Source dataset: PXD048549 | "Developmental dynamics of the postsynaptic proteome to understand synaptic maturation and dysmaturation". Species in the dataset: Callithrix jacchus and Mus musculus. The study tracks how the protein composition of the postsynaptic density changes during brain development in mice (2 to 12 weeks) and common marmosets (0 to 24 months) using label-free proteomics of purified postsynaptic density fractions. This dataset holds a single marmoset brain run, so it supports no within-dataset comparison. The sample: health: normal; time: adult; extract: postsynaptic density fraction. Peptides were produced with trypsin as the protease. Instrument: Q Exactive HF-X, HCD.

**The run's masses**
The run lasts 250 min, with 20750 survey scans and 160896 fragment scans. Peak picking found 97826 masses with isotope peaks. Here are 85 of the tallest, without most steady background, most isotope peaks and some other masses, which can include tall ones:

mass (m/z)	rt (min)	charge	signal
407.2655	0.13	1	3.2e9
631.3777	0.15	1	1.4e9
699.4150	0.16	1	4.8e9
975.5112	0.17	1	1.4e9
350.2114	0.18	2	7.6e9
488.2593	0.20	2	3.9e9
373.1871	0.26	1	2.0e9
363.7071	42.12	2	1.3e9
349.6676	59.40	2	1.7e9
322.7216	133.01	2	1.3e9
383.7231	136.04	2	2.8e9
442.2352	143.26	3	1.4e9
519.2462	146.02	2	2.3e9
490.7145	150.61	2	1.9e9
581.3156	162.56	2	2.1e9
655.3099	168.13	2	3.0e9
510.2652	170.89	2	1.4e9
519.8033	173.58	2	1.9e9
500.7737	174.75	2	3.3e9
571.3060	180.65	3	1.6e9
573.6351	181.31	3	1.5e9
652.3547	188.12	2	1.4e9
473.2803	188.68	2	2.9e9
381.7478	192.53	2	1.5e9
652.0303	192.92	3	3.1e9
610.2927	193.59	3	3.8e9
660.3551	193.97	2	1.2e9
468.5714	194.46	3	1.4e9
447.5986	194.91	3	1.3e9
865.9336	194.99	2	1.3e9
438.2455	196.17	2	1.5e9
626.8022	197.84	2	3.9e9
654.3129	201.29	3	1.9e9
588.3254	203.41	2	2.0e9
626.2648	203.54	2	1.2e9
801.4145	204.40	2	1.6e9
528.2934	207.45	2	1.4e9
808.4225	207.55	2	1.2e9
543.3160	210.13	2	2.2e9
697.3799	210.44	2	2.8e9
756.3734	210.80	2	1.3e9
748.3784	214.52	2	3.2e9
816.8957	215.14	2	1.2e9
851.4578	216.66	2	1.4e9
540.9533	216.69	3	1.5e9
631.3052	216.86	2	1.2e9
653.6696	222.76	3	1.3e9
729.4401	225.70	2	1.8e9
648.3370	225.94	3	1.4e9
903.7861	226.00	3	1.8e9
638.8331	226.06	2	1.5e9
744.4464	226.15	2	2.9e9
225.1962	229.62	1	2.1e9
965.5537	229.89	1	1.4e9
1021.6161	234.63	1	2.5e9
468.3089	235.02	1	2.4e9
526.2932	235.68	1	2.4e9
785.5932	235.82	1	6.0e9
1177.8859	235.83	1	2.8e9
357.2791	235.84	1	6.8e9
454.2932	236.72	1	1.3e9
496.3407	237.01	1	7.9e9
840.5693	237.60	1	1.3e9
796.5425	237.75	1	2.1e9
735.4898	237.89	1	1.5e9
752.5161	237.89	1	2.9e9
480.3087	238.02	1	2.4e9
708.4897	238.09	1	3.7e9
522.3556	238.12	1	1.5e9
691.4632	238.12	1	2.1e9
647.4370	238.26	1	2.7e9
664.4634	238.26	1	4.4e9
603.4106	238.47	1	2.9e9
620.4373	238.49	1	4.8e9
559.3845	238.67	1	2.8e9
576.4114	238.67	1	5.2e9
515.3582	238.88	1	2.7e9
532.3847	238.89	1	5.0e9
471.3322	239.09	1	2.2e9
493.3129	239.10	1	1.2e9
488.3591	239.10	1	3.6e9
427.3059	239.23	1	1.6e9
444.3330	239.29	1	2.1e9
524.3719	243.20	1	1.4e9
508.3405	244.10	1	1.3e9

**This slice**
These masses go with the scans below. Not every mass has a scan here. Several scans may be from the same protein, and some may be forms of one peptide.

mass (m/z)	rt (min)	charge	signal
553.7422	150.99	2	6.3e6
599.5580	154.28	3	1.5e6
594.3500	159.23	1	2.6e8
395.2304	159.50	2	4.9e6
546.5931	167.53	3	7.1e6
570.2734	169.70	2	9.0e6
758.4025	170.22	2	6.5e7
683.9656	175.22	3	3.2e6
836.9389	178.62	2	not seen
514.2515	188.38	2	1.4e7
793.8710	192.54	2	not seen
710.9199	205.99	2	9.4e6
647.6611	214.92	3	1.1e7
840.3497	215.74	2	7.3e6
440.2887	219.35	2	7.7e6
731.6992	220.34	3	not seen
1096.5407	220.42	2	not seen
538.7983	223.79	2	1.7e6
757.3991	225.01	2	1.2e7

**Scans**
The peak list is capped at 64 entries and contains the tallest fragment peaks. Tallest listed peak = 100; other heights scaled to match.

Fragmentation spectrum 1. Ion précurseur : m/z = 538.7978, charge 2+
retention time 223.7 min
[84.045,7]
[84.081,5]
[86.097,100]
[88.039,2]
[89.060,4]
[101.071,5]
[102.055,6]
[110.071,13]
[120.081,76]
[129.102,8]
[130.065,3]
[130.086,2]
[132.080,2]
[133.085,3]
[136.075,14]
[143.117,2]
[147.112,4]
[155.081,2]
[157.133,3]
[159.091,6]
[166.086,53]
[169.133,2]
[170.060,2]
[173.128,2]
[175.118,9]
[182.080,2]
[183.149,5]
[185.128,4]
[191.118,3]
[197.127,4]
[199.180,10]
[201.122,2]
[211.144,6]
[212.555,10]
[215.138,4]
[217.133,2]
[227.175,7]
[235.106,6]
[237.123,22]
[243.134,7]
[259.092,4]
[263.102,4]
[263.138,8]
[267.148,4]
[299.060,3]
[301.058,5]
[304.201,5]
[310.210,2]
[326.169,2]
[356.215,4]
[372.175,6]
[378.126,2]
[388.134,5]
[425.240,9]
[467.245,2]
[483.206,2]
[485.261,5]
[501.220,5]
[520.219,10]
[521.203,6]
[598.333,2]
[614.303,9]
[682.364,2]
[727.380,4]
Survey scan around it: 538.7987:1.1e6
Fragment matches: {"84.045": "Imm-E-H2O", "86.097": "Imm-L/I", "102.055": "Imm-E", "120.081": "Imm-F", "157.133": "IA-CO internal", "166.086": "y_1", "185.128": "IA internal", "199.180": "a_2", "215.138": "LE-CO internal", "227.175": "b_2", "237.123": "y_2", "243.134": "LE internal", "259.092": "EE internal", "356.215": "b_3", "372.175": "LEE internal", "388.134": "EEE internal", "467.245": "b_4-H2O", "485.261": "b_4", "501.220": "LEEE internal", "614.303": "b_5", "727.380": "b_6"}
Potential peptides:
1. LLEEEIIAF	99%
Source protein: Septin-8 (SEPTIN10, F6U8T4)

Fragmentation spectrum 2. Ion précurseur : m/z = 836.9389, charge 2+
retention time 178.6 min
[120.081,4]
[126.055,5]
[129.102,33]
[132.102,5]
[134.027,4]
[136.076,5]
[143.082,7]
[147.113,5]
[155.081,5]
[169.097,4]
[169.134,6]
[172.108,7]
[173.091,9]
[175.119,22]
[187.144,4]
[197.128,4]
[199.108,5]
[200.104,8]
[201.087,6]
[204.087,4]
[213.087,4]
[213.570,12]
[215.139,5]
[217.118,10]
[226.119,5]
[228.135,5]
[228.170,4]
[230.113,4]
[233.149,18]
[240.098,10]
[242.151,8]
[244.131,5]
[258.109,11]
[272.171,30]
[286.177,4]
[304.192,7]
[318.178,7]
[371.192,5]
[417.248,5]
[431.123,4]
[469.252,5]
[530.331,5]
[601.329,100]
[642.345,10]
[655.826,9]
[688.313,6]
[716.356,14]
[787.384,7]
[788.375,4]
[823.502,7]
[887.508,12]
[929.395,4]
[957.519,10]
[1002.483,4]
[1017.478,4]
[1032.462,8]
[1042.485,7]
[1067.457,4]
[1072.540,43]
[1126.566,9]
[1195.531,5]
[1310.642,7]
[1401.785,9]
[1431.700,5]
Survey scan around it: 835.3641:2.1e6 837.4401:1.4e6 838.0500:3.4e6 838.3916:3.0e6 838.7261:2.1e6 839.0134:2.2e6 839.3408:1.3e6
Fragment matches: no ion series assigned
Potential peptides: no confident match

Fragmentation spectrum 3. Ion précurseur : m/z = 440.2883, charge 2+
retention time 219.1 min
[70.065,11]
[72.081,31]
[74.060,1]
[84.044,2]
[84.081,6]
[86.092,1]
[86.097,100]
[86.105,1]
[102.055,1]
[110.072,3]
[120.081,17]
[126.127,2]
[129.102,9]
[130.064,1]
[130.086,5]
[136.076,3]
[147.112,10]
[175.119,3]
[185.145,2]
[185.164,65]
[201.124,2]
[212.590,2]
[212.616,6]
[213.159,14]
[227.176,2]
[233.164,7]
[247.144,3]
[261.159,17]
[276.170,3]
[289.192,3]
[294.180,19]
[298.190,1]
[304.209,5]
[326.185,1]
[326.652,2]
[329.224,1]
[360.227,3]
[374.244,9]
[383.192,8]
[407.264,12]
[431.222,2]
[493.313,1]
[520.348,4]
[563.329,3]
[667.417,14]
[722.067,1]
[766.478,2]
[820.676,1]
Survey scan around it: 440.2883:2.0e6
Fragment matches: {"72.081": "Imm-V", "84.081": "Imm-K-NH3", "86.097": "Imm-L/I", "120.081": "Imm-F", "129.102": "y_1-H2O", "130.086": "y_1-NH3", "147.112": "y_1", "185.164": "a_2", "213.159": "b_2", "227.176": "LL internal", "233.164": "FL-CO internal", "247.144": "VF internal", "261.159": "FL internal", "276.170": "y_2-H2O", "294.180": "y_2", "360.227": "b_3", "374.244": "FLL internal", "407.264": "y_3", "520.348": "y_4", "667.417": "y_5", "766.478": "y_6"}
Potential peptides:
1. LVFLLFK	99%
Source protein: Large ribosomal subunit protein mL38 (MRPL38, U3D7B6)

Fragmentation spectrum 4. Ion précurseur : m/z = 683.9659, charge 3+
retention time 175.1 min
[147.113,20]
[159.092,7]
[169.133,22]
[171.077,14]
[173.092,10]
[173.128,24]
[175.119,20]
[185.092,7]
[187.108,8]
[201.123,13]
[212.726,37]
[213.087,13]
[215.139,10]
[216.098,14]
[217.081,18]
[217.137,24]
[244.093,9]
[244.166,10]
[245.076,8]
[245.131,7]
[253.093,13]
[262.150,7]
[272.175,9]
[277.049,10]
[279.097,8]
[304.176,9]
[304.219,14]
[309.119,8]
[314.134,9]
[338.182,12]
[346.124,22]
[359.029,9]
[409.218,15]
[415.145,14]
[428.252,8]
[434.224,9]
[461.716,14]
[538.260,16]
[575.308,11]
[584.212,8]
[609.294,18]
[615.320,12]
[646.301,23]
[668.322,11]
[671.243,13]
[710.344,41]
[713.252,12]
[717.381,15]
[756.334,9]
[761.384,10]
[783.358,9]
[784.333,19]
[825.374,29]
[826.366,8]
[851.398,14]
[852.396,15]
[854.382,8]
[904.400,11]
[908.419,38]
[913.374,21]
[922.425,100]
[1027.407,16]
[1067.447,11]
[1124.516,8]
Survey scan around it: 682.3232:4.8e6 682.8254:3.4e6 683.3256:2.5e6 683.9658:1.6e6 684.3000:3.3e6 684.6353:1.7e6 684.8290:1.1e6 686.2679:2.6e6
Fragment matches: {"173.128": "a_2", "175.119": "y_1", "201.123": "b_2", "262.150": "y_2", "314.134": "TPD internal", "338.182": "b_3", "409.218": "y_3", "461.716": "y_8^2+", "538.260": "y_4", "609.294": "y_5", "671.243": "b_6", "710.344": "y_6", "756.334": "a_7", "784.333": "b_7", "825.374": "y_7", "913.374": "b_8", "922.425": "y_8", "1027.407": "b_9"}
Potential peptides:
1. TVHDGC[+58.0055]LENTPDTAEFSR	99%
Source protein: Neuroendocrine protein 7B2 (SCG5, A0A5F4WHU5)

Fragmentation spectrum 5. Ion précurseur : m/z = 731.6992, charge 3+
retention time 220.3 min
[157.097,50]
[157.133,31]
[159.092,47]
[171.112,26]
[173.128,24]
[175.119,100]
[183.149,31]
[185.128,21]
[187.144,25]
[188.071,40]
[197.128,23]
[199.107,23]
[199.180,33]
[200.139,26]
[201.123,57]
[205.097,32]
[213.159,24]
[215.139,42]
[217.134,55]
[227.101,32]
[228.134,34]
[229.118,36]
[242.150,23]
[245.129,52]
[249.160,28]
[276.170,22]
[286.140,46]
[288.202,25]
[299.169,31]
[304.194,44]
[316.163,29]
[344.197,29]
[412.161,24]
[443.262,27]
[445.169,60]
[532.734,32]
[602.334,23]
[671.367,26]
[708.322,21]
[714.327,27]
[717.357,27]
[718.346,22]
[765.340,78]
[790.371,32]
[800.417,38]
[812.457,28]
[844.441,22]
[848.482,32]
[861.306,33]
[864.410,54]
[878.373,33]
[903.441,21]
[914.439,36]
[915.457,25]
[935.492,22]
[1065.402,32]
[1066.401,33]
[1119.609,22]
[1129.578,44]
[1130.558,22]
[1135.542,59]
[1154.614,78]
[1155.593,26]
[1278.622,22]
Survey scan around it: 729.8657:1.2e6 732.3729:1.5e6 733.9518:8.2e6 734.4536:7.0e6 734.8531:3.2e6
Fragment matches: {"200.139": "a_2", "228.134": "b_2", "299.169": "b_3", "708.322": "y_6", "765.340": "y_7", "864.410": "y_8", "914.439": "b_9", "1278.622": "y_12"}
Potential peptides:
1. INAAMN[+0.9840]GQLPFAVVGSMDEVK as its M+1 isotope	75%
2. another sequence or form	25%
Source protein: Septin-8 (SEPTIN10, F6U8T4), if the peptide is right

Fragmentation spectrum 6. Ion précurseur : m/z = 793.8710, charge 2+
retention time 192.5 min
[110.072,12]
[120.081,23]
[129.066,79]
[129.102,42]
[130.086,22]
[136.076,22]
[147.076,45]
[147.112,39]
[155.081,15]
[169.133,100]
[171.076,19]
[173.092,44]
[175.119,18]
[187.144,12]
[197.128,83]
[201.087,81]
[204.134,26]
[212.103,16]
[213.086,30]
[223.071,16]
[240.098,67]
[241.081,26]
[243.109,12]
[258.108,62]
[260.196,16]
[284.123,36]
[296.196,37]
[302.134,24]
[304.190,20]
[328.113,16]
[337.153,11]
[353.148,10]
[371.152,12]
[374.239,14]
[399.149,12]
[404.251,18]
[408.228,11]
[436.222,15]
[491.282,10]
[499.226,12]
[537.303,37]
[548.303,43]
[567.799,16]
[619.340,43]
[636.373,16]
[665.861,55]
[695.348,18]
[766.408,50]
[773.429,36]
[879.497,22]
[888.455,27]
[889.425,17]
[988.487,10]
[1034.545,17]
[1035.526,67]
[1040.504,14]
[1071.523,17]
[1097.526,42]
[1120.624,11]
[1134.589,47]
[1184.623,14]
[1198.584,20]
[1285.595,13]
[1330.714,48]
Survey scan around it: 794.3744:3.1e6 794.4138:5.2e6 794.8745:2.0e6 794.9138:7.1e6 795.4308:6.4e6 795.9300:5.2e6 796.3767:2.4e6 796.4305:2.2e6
Fragment matches: {"120.081": "Imm-F", "129.102": "y_1-H2O", "130.086": "y_1-NH3", "147.112": "y_1", "173.092": "a_2", "201.087": "b_2", "204.134": "y_2", "284.123": "b_3-H2O", "302.134": "b_3", "371.152": "b_4-H2O", "404.251": "y_4", "491.282": "y_5", "548.303": "y_6", "619.340": "y_7", "766.408": "y_8", "879.497": "y_9", "1040.504": "y_10", "1097.526": "y_11", "1198.584": "y_12"}
Potential peptides:
1. AETSTGC[+58.0055]LFAGSSLGK	99%
Source protein: RNA 3'-terminal phosphate cyclase (RTCA, F7H6I6)

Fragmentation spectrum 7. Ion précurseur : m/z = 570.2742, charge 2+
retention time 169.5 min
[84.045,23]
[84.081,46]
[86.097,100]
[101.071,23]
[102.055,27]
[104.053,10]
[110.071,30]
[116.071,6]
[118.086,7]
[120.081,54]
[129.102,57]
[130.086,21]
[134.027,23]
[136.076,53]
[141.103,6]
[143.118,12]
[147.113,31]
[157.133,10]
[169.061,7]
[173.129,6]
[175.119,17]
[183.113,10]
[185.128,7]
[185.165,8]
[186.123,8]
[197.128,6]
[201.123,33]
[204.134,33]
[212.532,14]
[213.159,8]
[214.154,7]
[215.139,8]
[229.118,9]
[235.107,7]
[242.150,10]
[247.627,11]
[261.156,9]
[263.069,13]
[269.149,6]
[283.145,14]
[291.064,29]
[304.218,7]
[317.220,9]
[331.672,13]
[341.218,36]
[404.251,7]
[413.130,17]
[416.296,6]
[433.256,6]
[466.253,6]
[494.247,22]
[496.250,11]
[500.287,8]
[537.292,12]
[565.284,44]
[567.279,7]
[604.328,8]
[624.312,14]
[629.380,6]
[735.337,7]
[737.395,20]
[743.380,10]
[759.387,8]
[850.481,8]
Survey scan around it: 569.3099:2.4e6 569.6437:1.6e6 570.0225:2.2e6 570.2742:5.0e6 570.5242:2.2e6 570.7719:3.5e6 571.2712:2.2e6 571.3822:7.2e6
Fragment matches: {"84.081": "Imm-K-NH3", "86.097": "Imm-L/I", "129.102": "y_1-H2O", "130.086": "y_1-NH3", "136.076": "Imm-Y", "143.118": "a_2", "147.113": "y_1", "186.123": "y_2-H2O", "204.134": "y_2", "735.337": "y_7"}
Potential peptides:
1. GIYAVGDVC[+58.0055]GK	75%
2. another sequence or form	25%
Source protein: Glutathione reductase (GSR, U3CGI1), if the peptide is right

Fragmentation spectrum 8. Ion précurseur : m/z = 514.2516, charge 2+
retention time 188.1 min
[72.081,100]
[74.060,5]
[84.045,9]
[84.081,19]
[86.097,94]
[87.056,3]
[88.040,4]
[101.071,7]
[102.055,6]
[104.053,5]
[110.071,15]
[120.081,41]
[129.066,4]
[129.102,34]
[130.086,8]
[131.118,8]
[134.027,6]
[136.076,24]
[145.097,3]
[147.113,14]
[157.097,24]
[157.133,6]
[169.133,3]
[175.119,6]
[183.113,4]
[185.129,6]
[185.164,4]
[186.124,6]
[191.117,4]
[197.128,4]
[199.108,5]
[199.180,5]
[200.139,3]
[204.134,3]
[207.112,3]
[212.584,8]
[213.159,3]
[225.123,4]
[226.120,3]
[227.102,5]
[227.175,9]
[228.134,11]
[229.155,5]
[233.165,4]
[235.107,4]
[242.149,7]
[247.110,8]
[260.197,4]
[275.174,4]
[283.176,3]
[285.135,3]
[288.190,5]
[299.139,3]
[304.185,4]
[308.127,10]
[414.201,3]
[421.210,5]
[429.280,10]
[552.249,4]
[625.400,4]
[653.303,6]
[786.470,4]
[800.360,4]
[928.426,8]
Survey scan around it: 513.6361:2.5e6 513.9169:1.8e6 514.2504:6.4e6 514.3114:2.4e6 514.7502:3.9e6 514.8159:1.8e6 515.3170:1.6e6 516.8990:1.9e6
Fragment matches: {"72.081": "Imm-V", "74.060": "Imm-T", "84.081": "Imm-K-NH3", "86.097": "Imm-L/I", "101.071": "GA-CO internal", "104.053": "Imm-M", "120.081": "Imm-F", "129.066": "GA internal", "129.102": "a_2", "130.086": "y_1-NH3", "147.113": "y_1", "157.097": "b_2", "200.139": "a_3", "228.134": "b_3", "308.127": "y_2", "421.210": "y_3", "552.249": "y_4", "653.303": "y_5", "800.360": "y_6", "928.426": "y_8"}
Potential peptides:
1. VGAFTMIC[+58.0055]K	99%
Source protein: Aspartate aminotransferase (GOT2, U3DL70)

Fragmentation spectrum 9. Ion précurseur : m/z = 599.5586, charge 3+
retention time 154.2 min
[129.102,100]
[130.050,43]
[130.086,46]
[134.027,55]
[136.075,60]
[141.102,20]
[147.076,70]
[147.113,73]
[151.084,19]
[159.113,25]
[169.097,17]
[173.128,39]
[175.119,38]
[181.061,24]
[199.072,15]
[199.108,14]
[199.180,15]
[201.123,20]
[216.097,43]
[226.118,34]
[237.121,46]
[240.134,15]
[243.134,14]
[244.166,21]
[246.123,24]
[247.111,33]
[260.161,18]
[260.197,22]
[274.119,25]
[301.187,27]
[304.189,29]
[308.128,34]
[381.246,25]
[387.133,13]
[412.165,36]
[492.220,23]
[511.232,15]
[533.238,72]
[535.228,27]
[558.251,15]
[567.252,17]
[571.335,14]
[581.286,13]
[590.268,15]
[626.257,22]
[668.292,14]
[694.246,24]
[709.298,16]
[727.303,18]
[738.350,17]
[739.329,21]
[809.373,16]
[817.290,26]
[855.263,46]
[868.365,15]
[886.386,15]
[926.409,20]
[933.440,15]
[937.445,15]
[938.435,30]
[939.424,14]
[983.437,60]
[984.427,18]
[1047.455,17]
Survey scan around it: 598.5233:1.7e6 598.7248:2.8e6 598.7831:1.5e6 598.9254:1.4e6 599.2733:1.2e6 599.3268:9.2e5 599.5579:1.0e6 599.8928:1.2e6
Fragment matches: {"129.102": "y_1-H2O", "130.086": "y_1-NH3", "134.027": "a_1", "147.113": "y_1", "247.111": "a_2", "308.128": "y_2", "387.133": "C[+58.0055]PQ internal", "412.165": "b_3", "511.232": "b_4", "533.238": "y_4", "626.257": "b_5", "694.246": "y_5", "709.298": "b_6-H2O", "727.303": "b_6", "855.263": "y_6"}
Potential peptides:
1. C[+58.0055]IHVDTSQC[+58.0055]C[+58.0055]PQC[+58.0055]K	99%
Source protein: von Willebrand factor C domain containing 2 (VWC2, A0A8I3X6G2)

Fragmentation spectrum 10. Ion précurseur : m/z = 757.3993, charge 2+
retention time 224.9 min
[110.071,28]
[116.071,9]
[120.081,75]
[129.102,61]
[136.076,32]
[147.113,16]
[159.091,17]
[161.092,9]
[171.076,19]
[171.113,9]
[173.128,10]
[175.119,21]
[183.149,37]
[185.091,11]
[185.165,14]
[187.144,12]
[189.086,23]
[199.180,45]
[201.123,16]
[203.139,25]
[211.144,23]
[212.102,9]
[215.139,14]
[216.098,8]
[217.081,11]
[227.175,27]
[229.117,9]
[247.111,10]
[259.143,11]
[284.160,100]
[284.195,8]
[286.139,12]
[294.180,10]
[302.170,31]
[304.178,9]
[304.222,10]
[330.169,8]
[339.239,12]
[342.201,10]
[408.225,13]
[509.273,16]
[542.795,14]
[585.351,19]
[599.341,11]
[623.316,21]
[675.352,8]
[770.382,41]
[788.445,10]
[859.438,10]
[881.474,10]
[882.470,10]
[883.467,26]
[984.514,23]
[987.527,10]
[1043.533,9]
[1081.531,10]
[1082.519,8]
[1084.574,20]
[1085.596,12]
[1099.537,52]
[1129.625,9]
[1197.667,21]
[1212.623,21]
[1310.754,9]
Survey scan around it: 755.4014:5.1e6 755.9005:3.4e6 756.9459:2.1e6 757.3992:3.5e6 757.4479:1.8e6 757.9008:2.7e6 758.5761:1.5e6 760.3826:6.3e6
Fragment matches: {"120.081": "Imm-F", "129.102": "y_1-H2O", "147.113": "y_1", "161.092": "a_2", "171.076": "b_2-H2O", "187.144": "TL-CO internal", "189.086": "b_2", "199.180": "LI-CO internal", "201.123": "ID-CO internal", "215.139": "TL internal", "216.098": "NT internal", "217.081": "DT internal", "227.175": "LI internal", "229.117": "ID internal", "284.160": "b_3-H2O", "294.180": "y_2", "302.170": "b_3", "342.201": "LID internal", "408.225": "y_3", "509.273": "y_4", "623.316": "y_5", "770.382": "y_6", "883.467": "y_7", "984.514": "y_8", "1081.531": "y_9-H2O", "1082.519": "y_9-NH3", "1099.537": "y_9", "1212.623": "y_10"}
Potential peptides:
1. STLIDTLFNTNFK	99%
Source protein: Septin-8 (SEPTIN10, F6U8T4)

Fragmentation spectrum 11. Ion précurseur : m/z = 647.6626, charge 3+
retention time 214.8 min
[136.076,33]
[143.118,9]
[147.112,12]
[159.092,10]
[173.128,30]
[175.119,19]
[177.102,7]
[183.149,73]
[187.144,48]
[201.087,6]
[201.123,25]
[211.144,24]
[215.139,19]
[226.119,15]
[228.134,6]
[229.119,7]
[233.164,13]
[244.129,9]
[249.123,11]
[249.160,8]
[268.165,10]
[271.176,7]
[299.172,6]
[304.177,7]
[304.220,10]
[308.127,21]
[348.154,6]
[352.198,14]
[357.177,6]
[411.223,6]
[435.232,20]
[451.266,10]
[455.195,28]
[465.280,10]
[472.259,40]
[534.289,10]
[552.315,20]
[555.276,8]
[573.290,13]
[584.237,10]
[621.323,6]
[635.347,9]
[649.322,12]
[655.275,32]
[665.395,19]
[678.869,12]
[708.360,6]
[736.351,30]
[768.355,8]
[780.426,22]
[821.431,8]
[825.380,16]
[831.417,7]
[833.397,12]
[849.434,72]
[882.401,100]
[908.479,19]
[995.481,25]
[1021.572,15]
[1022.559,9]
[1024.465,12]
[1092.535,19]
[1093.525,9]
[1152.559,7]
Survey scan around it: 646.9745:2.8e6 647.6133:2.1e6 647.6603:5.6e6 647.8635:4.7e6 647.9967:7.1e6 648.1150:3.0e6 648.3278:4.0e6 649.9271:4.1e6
Fragment matches: {"136.076": "Imm-Y", "147.112": "y_1", "173.128": "a_2", "183.149": "LP-CO internal", "201.087": "AE internal", "201.123": "b_2", "211.144": "LP internal", "228.134": "IGG internal", "229.119": "LD internal", "244.129": "DK internal", "268.165": "PIG internal", "299.172": "GGLA internal", "308.127": "y_2", "348.154": "AEF internal", "455.195": "y_3", "534.289": "KEYL internal", "555.276": "b_5-H2O", "573.290": "b_5", "584.237": "y_4", "655.275": "y_5", "708.360": "a_6", "736.351": "b_6", "768.355": "y_6", "825.380": "y_7", "831.417": "b_7-H2O", "849.434": "b_7", "882.401": "y_8", "995.481": "y_9", "1092.535": "y_10"}
Potential peptides:
1. SLDKEYLPIGGLAEFC[+58.0055]K	99%
Source protein: Aspartate aminotransferase (GOT2, U3DL70)

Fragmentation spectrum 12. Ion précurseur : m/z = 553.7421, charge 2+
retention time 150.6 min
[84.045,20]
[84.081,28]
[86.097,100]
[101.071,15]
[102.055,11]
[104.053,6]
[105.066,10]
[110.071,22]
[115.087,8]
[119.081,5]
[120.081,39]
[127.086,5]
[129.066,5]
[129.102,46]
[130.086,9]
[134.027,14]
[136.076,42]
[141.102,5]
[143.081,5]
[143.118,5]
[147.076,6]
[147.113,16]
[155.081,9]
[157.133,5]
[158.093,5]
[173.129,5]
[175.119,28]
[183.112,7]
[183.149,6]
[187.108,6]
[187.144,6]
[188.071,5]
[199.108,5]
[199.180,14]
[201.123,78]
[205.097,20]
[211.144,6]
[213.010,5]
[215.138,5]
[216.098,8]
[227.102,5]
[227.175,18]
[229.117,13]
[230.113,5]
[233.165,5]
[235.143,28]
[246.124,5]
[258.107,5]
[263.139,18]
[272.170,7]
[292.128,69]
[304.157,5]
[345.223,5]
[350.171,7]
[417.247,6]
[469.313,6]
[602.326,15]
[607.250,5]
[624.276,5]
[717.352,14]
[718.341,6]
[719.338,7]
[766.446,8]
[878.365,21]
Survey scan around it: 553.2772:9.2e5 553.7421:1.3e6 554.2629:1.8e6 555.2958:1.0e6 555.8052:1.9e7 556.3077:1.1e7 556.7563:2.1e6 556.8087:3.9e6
Fragment matches: {"84.045": "Imm-E-H2O", "86.097": "Imm-L/I", "101.071": "Imm-Q", "102.055": "Imm-E", "158.093": "y_1-NH3", "175.119": "y_1", "201.123": "a_2", "229.117": "b_2", "304.157": "y_2", "350.171": "y_6-H2O^2+", "417.247": "y_3", "602.326": "y_5", "717.352": "y_6", "878.365": "y_7"}
Potential peptides:
1. DLC[+58.0055]DGQLER	99%
Source protein: RNA 3'-terminal phosphate cyclase (RTCA, F7H6I6)

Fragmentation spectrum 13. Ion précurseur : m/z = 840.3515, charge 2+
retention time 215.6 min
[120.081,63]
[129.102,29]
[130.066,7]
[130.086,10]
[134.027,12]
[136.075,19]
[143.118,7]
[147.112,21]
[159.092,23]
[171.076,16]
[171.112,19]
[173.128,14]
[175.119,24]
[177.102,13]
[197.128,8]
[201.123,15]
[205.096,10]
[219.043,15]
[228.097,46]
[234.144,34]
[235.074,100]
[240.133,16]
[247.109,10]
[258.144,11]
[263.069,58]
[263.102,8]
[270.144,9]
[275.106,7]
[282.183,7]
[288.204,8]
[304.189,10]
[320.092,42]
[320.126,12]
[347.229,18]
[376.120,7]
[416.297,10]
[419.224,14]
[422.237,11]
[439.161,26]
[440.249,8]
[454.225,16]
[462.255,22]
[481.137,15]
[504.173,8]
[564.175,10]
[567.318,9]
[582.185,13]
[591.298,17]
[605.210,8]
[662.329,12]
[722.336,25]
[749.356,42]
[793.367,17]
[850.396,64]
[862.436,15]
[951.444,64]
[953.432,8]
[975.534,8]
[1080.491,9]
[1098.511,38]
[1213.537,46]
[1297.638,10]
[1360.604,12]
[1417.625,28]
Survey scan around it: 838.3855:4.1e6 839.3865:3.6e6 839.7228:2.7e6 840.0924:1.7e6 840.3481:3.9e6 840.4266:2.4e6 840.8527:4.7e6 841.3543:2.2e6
Fragment matches: {"120.081": "Imm-F", "129.102": "y_1-H2O", "130.086": "y_1-NH3", "147.112": "y_1", "173.128": "IS-CO internal", "177.102": "GF-CO internal", "201.123": "IS internal", "205.096": "GF internal", "219.043": "C[+58.0055]G internal", "234.144": "y_2", "235.074": "a_2", "263.069": "b_2", "263.102": "FD internal", "320.092": "b_3", "320.126": "GFD internal", "347.229": "y_3", "376.120": "MED internal", "462.255": "y_4", "481.137": "C[+58.0055]GFD internal", "564.175": "b_5-H2O", "582.185": "b_5", "591.298": "y_5", "722.336": "y_6", "793.367": "y_7", "850.396": "y_8", "951.444": "y_9", "1080.491": "y_10-H2O", "1098.511": "y_10", "1213.537": "y_11", "1360.604": "y_12", "1417.625": "y_13"}
Potential peptides:
1. TC[+58.0055]GFDFTGAMEDISK	99%
Source protein: Aspartate aminotransferase (GOT2, U3DL70)

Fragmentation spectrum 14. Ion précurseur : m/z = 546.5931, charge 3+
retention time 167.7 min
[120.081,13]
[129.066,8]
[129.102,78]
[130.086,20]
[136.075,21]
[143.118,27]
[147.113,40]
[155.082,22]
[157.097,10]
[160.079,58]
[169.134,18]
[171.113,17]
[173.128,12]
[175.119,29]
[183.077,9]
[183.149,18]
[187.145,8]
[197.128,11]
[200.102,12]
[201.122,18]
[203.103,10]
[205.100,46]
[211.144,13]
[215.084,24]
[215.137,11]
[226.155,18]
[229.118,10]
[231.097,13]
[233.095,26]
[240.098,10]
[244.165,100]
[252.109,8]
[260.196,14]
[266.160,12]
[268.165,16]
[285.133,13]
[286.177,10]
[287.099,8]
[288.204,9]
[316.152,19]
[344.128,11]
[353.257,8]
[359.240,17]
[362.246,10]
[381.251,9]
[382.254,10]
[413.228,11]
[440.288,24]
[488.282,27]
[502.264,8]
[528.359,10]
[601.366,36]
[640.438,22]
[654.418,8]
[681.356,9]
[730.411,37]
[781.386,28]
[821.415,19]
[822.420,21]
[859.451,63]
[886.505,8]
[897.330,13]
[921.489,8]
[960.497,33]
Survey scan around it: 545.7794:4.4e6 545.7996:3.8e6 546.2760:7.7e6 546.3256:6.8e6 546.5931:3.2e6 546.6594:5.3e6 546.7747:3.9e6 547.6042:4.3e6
Fragment matches: {"175.119": "y_1", "183.077": "b_2-NH3", "200.102": "b_2", "781.386": "y_5"}
Potential peptides:
1. QAEQEAQAPHWWR as its M+1 isotope	25%
2. another sequence or form	75%
Source protein: Large ribosomal subunit protein mL38 (MRPL38, U3D7B6), if the peptide is right

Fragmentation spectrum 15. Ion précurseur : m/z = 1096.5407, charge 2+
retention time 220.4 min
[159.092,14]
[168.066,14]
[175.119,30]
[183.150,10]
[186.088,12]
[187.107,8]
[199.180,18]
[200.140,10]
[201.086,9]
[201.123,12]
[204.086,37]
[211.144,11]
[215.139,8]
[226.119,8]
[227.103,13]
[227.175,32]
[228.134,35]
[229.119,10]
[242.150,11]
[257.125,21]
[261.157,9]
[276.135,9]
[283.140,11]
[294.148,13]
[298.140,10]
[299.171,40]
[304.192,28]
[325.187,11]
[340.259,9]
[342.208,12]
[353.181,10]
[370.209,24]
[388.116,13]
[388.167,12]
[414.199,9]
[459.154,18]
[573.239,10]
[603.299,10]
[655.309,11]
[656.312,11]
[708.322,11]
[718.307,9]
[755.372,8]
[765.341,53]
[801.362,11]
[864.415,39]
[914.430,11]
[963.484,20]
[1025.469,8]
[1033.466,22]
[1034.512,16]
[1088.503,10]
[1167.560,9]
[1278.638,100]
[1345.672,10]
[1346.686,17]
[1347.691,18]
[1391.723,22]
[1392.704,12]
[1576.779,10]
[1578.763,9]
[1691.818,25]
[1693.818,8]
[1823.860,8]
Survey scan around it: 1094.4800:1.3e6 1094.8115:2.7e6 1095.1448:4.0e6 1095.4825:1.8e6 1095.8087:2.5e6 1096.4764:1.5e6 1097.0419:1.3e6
Fragment matches: {"183.150": "LP-CO internal", "186.088": "NA internal", "200.140": "a_2", "201.123": "EV-CO internal", "211.144": "LP internal", "228.134": "b_2", "229.119": "EV internal", "242.150": "QL internal", "257.125": "NAA internal", "299.171": "b_3", "353.181": "b_4-NH3", "370.209": "b_4", "388.167": "NAAM internal", "414.199": "N[+0.9840]GQL internal", "708.322": "y_6", "765.341": "y_7", "801.362": "b_8", "864.415": "y_8", "914.430": "b_9", "963.484": "y_9", "1034.512": "y_10", "1278.638": "y_12", "1391.723": "y_13", "1576.779": "y_15", "1691.818": "y_16"}
Potential peptides:
1. INAAMN[+0.9840]GQLPFAVVGSMDEVK	98%
Source protein: Septin-8 (SEPTIN10, F6U8T4)

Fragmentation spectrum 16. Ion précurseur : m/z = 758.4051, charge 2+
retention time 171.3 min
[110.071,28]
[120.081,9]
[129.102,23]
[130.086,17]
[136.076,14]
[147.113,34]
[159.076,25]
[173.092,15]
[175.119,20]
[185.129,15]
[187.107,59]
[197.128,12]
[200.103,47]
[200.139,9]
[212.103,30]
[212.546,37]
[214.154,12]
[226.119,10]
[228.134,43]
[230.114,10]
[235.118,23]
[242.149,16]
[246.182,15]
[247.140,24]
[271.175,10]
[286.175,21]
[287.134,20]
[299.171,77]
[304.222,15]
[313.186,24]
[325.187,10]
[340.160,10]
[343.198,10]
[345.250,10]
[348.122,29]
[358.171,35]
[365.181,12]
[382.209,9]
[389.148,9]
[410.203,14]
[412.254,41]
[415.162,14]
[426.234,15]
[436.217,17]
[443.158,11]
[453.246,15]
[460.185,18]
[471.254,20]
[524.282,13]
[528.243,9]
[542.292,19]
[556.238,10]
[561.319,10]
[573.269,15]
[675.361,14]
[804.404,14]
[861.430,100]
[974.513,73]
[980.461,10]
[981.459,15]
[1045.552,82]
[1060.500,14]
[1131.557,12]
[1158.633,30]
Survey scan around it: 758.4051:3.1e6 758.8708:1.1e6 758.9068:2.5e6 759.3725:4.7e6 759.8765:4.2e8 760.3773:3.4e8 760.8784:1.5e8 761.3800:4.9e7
Fragment matches: {"129.102": "y_1-H2O", "130.086": "y_1-NH3", "147.113": "y_1", "159.076": "b_2", "212.103": "b_3-H2O", "230.114": "b_3", "242.149": "ALG internal", "246.182": "y_2", "287.134": "SAQ internal", "313.186": "AQL internal", "340.160": "b_4-H2O", "345.250": "y_3", "358.171": "b_4", "453.246": "b_5-H2O", "471.254": "b_5", "524.282": "b_6-H2O", "542.292": "b_6", "561.319": "y_5", "675.361": "y_6", "804.404": "y_7", "861.430": "y_8", "974.513": "y_9", "1045.552": "y_10", "1158.633": "y_11"}
Potential peptides:
1. ASAQLALGENSEVVK	99%
Source protein: Aspartate aminotransferase (GOT2, U3DL70)

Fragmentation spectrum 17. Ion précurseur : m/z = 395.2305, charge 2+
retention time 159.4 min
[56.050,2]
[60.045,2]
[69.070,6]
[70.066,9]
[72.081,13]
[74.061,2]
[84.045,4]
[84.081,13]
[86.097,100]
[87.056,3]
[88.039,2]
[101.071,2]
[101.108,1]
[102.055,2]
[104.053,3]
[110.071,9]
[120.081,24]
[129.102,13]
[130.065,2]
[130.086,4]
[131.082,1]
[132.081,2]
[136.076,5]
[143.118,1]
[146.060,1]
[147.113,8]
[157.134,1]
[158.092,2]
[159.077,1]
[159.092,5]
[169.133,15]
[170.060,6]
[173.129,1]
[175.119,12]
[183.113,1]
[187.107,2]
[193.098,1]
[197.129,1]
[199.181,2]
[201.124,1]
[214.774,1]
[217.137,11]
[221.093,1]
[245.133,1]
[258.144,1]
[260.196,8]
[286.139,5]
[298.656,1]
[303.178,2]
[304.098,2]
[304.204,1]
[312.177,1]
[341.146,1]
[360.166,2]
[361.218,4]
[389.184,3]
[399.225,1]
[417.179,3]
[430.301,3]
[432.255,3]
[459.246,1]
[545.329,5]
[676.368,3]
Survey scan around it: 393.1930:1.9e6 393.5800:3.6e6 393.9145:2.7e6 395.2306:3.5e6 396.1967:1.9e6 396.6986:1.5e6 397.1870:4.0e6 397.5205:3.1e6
Fragment matches: {"84.081": "Imm-K-NH3", "86.097": "Imm-L/I", "88.039": "Imm-D", "101.108": "Imm-K", "104.053": "Imm-M", "129.102": "y_1-H2O", "130.086": "y_1-NH3", "147.113": "y_1", "217.137": "a_2", "245.133": "b_2", "260.196": "y_2", "286.139": "LDG internal", "389.184": "a_4", "399.225": "LDGI internal", "417.179": "b_4", "430.301": "y_4", "545.329": "y_5"}
Potential peptides:
1. MLDGILK	85%
2. LMDIIGK	5%
More than one peptide fits the precursor and some of the fragments.
Source protein: Uncharacterized protein (LOC103788723, A0A5F4WKP7)

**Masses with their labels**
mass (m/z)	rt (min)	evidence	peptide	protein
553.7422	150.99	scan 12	DLC[+58.0055]DGQLER	RTCA
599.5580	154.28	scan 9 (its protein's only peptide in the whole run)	C[+58.0055]IHVDTSQC[+58.0055]C[+58.0055]PQC[+58.0055]K	VWC2 (rests on one peptide)
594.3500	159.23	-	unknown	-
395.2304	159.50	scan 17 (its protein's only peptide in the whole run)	MLDGILK	Uncharacterized protein (A0A5F4WKP7) (rests on one peptide)
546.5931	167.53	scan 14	QAEQEAQAPHWWR as its M+1 isotope (only a guess)	MRPL38, if the peptide is right
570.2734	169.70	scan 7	GIYAVGDVC[+58.0055]GK (uncertain)	GSR, if the peptide is right
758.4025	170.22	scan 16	ASAQLALGENSEVVK	GOT2
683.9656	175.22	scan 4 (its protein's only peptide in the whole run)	TVHDGC[+58.0055]LENTPDTAEFSR	SCG5 (rests on one peptide)
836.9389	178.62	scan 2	unknown	-
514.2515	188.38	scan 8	VGAFTMIC[+58.0055]K	GOT2
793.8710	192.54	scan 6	AETSTGC[+58.0055]LFAGSSLGK	RTCA
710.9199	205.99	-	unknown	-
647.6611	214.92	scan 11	SLDKEYLPIGGLAEFC[+58.0055]K	GOT2
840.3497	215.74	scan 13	TC[+58.0055]GFDFTGAMEDISK	GOT2
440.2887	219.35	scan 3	LVFLLFK	MRPL38
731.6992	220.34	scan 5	INAAMN[+0.9840]GQLPFAVVGSMDEVK as its M+1 isotope (uncertain)	SEPTIN10, if the peptide is right
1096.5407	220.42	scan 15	INAAMN[+0.9840]GQLPFAVVGSMDEVK	SEPTIN10
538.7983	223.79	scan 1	LLEEEIIAF	SEPTIN10
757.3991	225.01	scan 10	STLIDTLFNTNFK	SEPTIN10

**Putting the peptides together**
- Scans 1, 10 and 15: 3 peptides of Septin-8 (SEPTIN10, F6U8T4). These scans cover residues 80-92, 249-269 and 412-420 of its 547 residues. Scan 5 may belong here too.
- Scans 6 and 12: 2 peptides of RNA 3'-terminal phosphate cyclase (RTCA, F7H6I6). These scans cover residues 61-69 and 250-265 of its 366 residues.
- Scans 8, 11, 13 and 16: 4 peptides of Aspartate aminotransferase (GOT2, U3DL70). These scans cover residues 91-122, 186-200 and 288-296 of its 430 residues.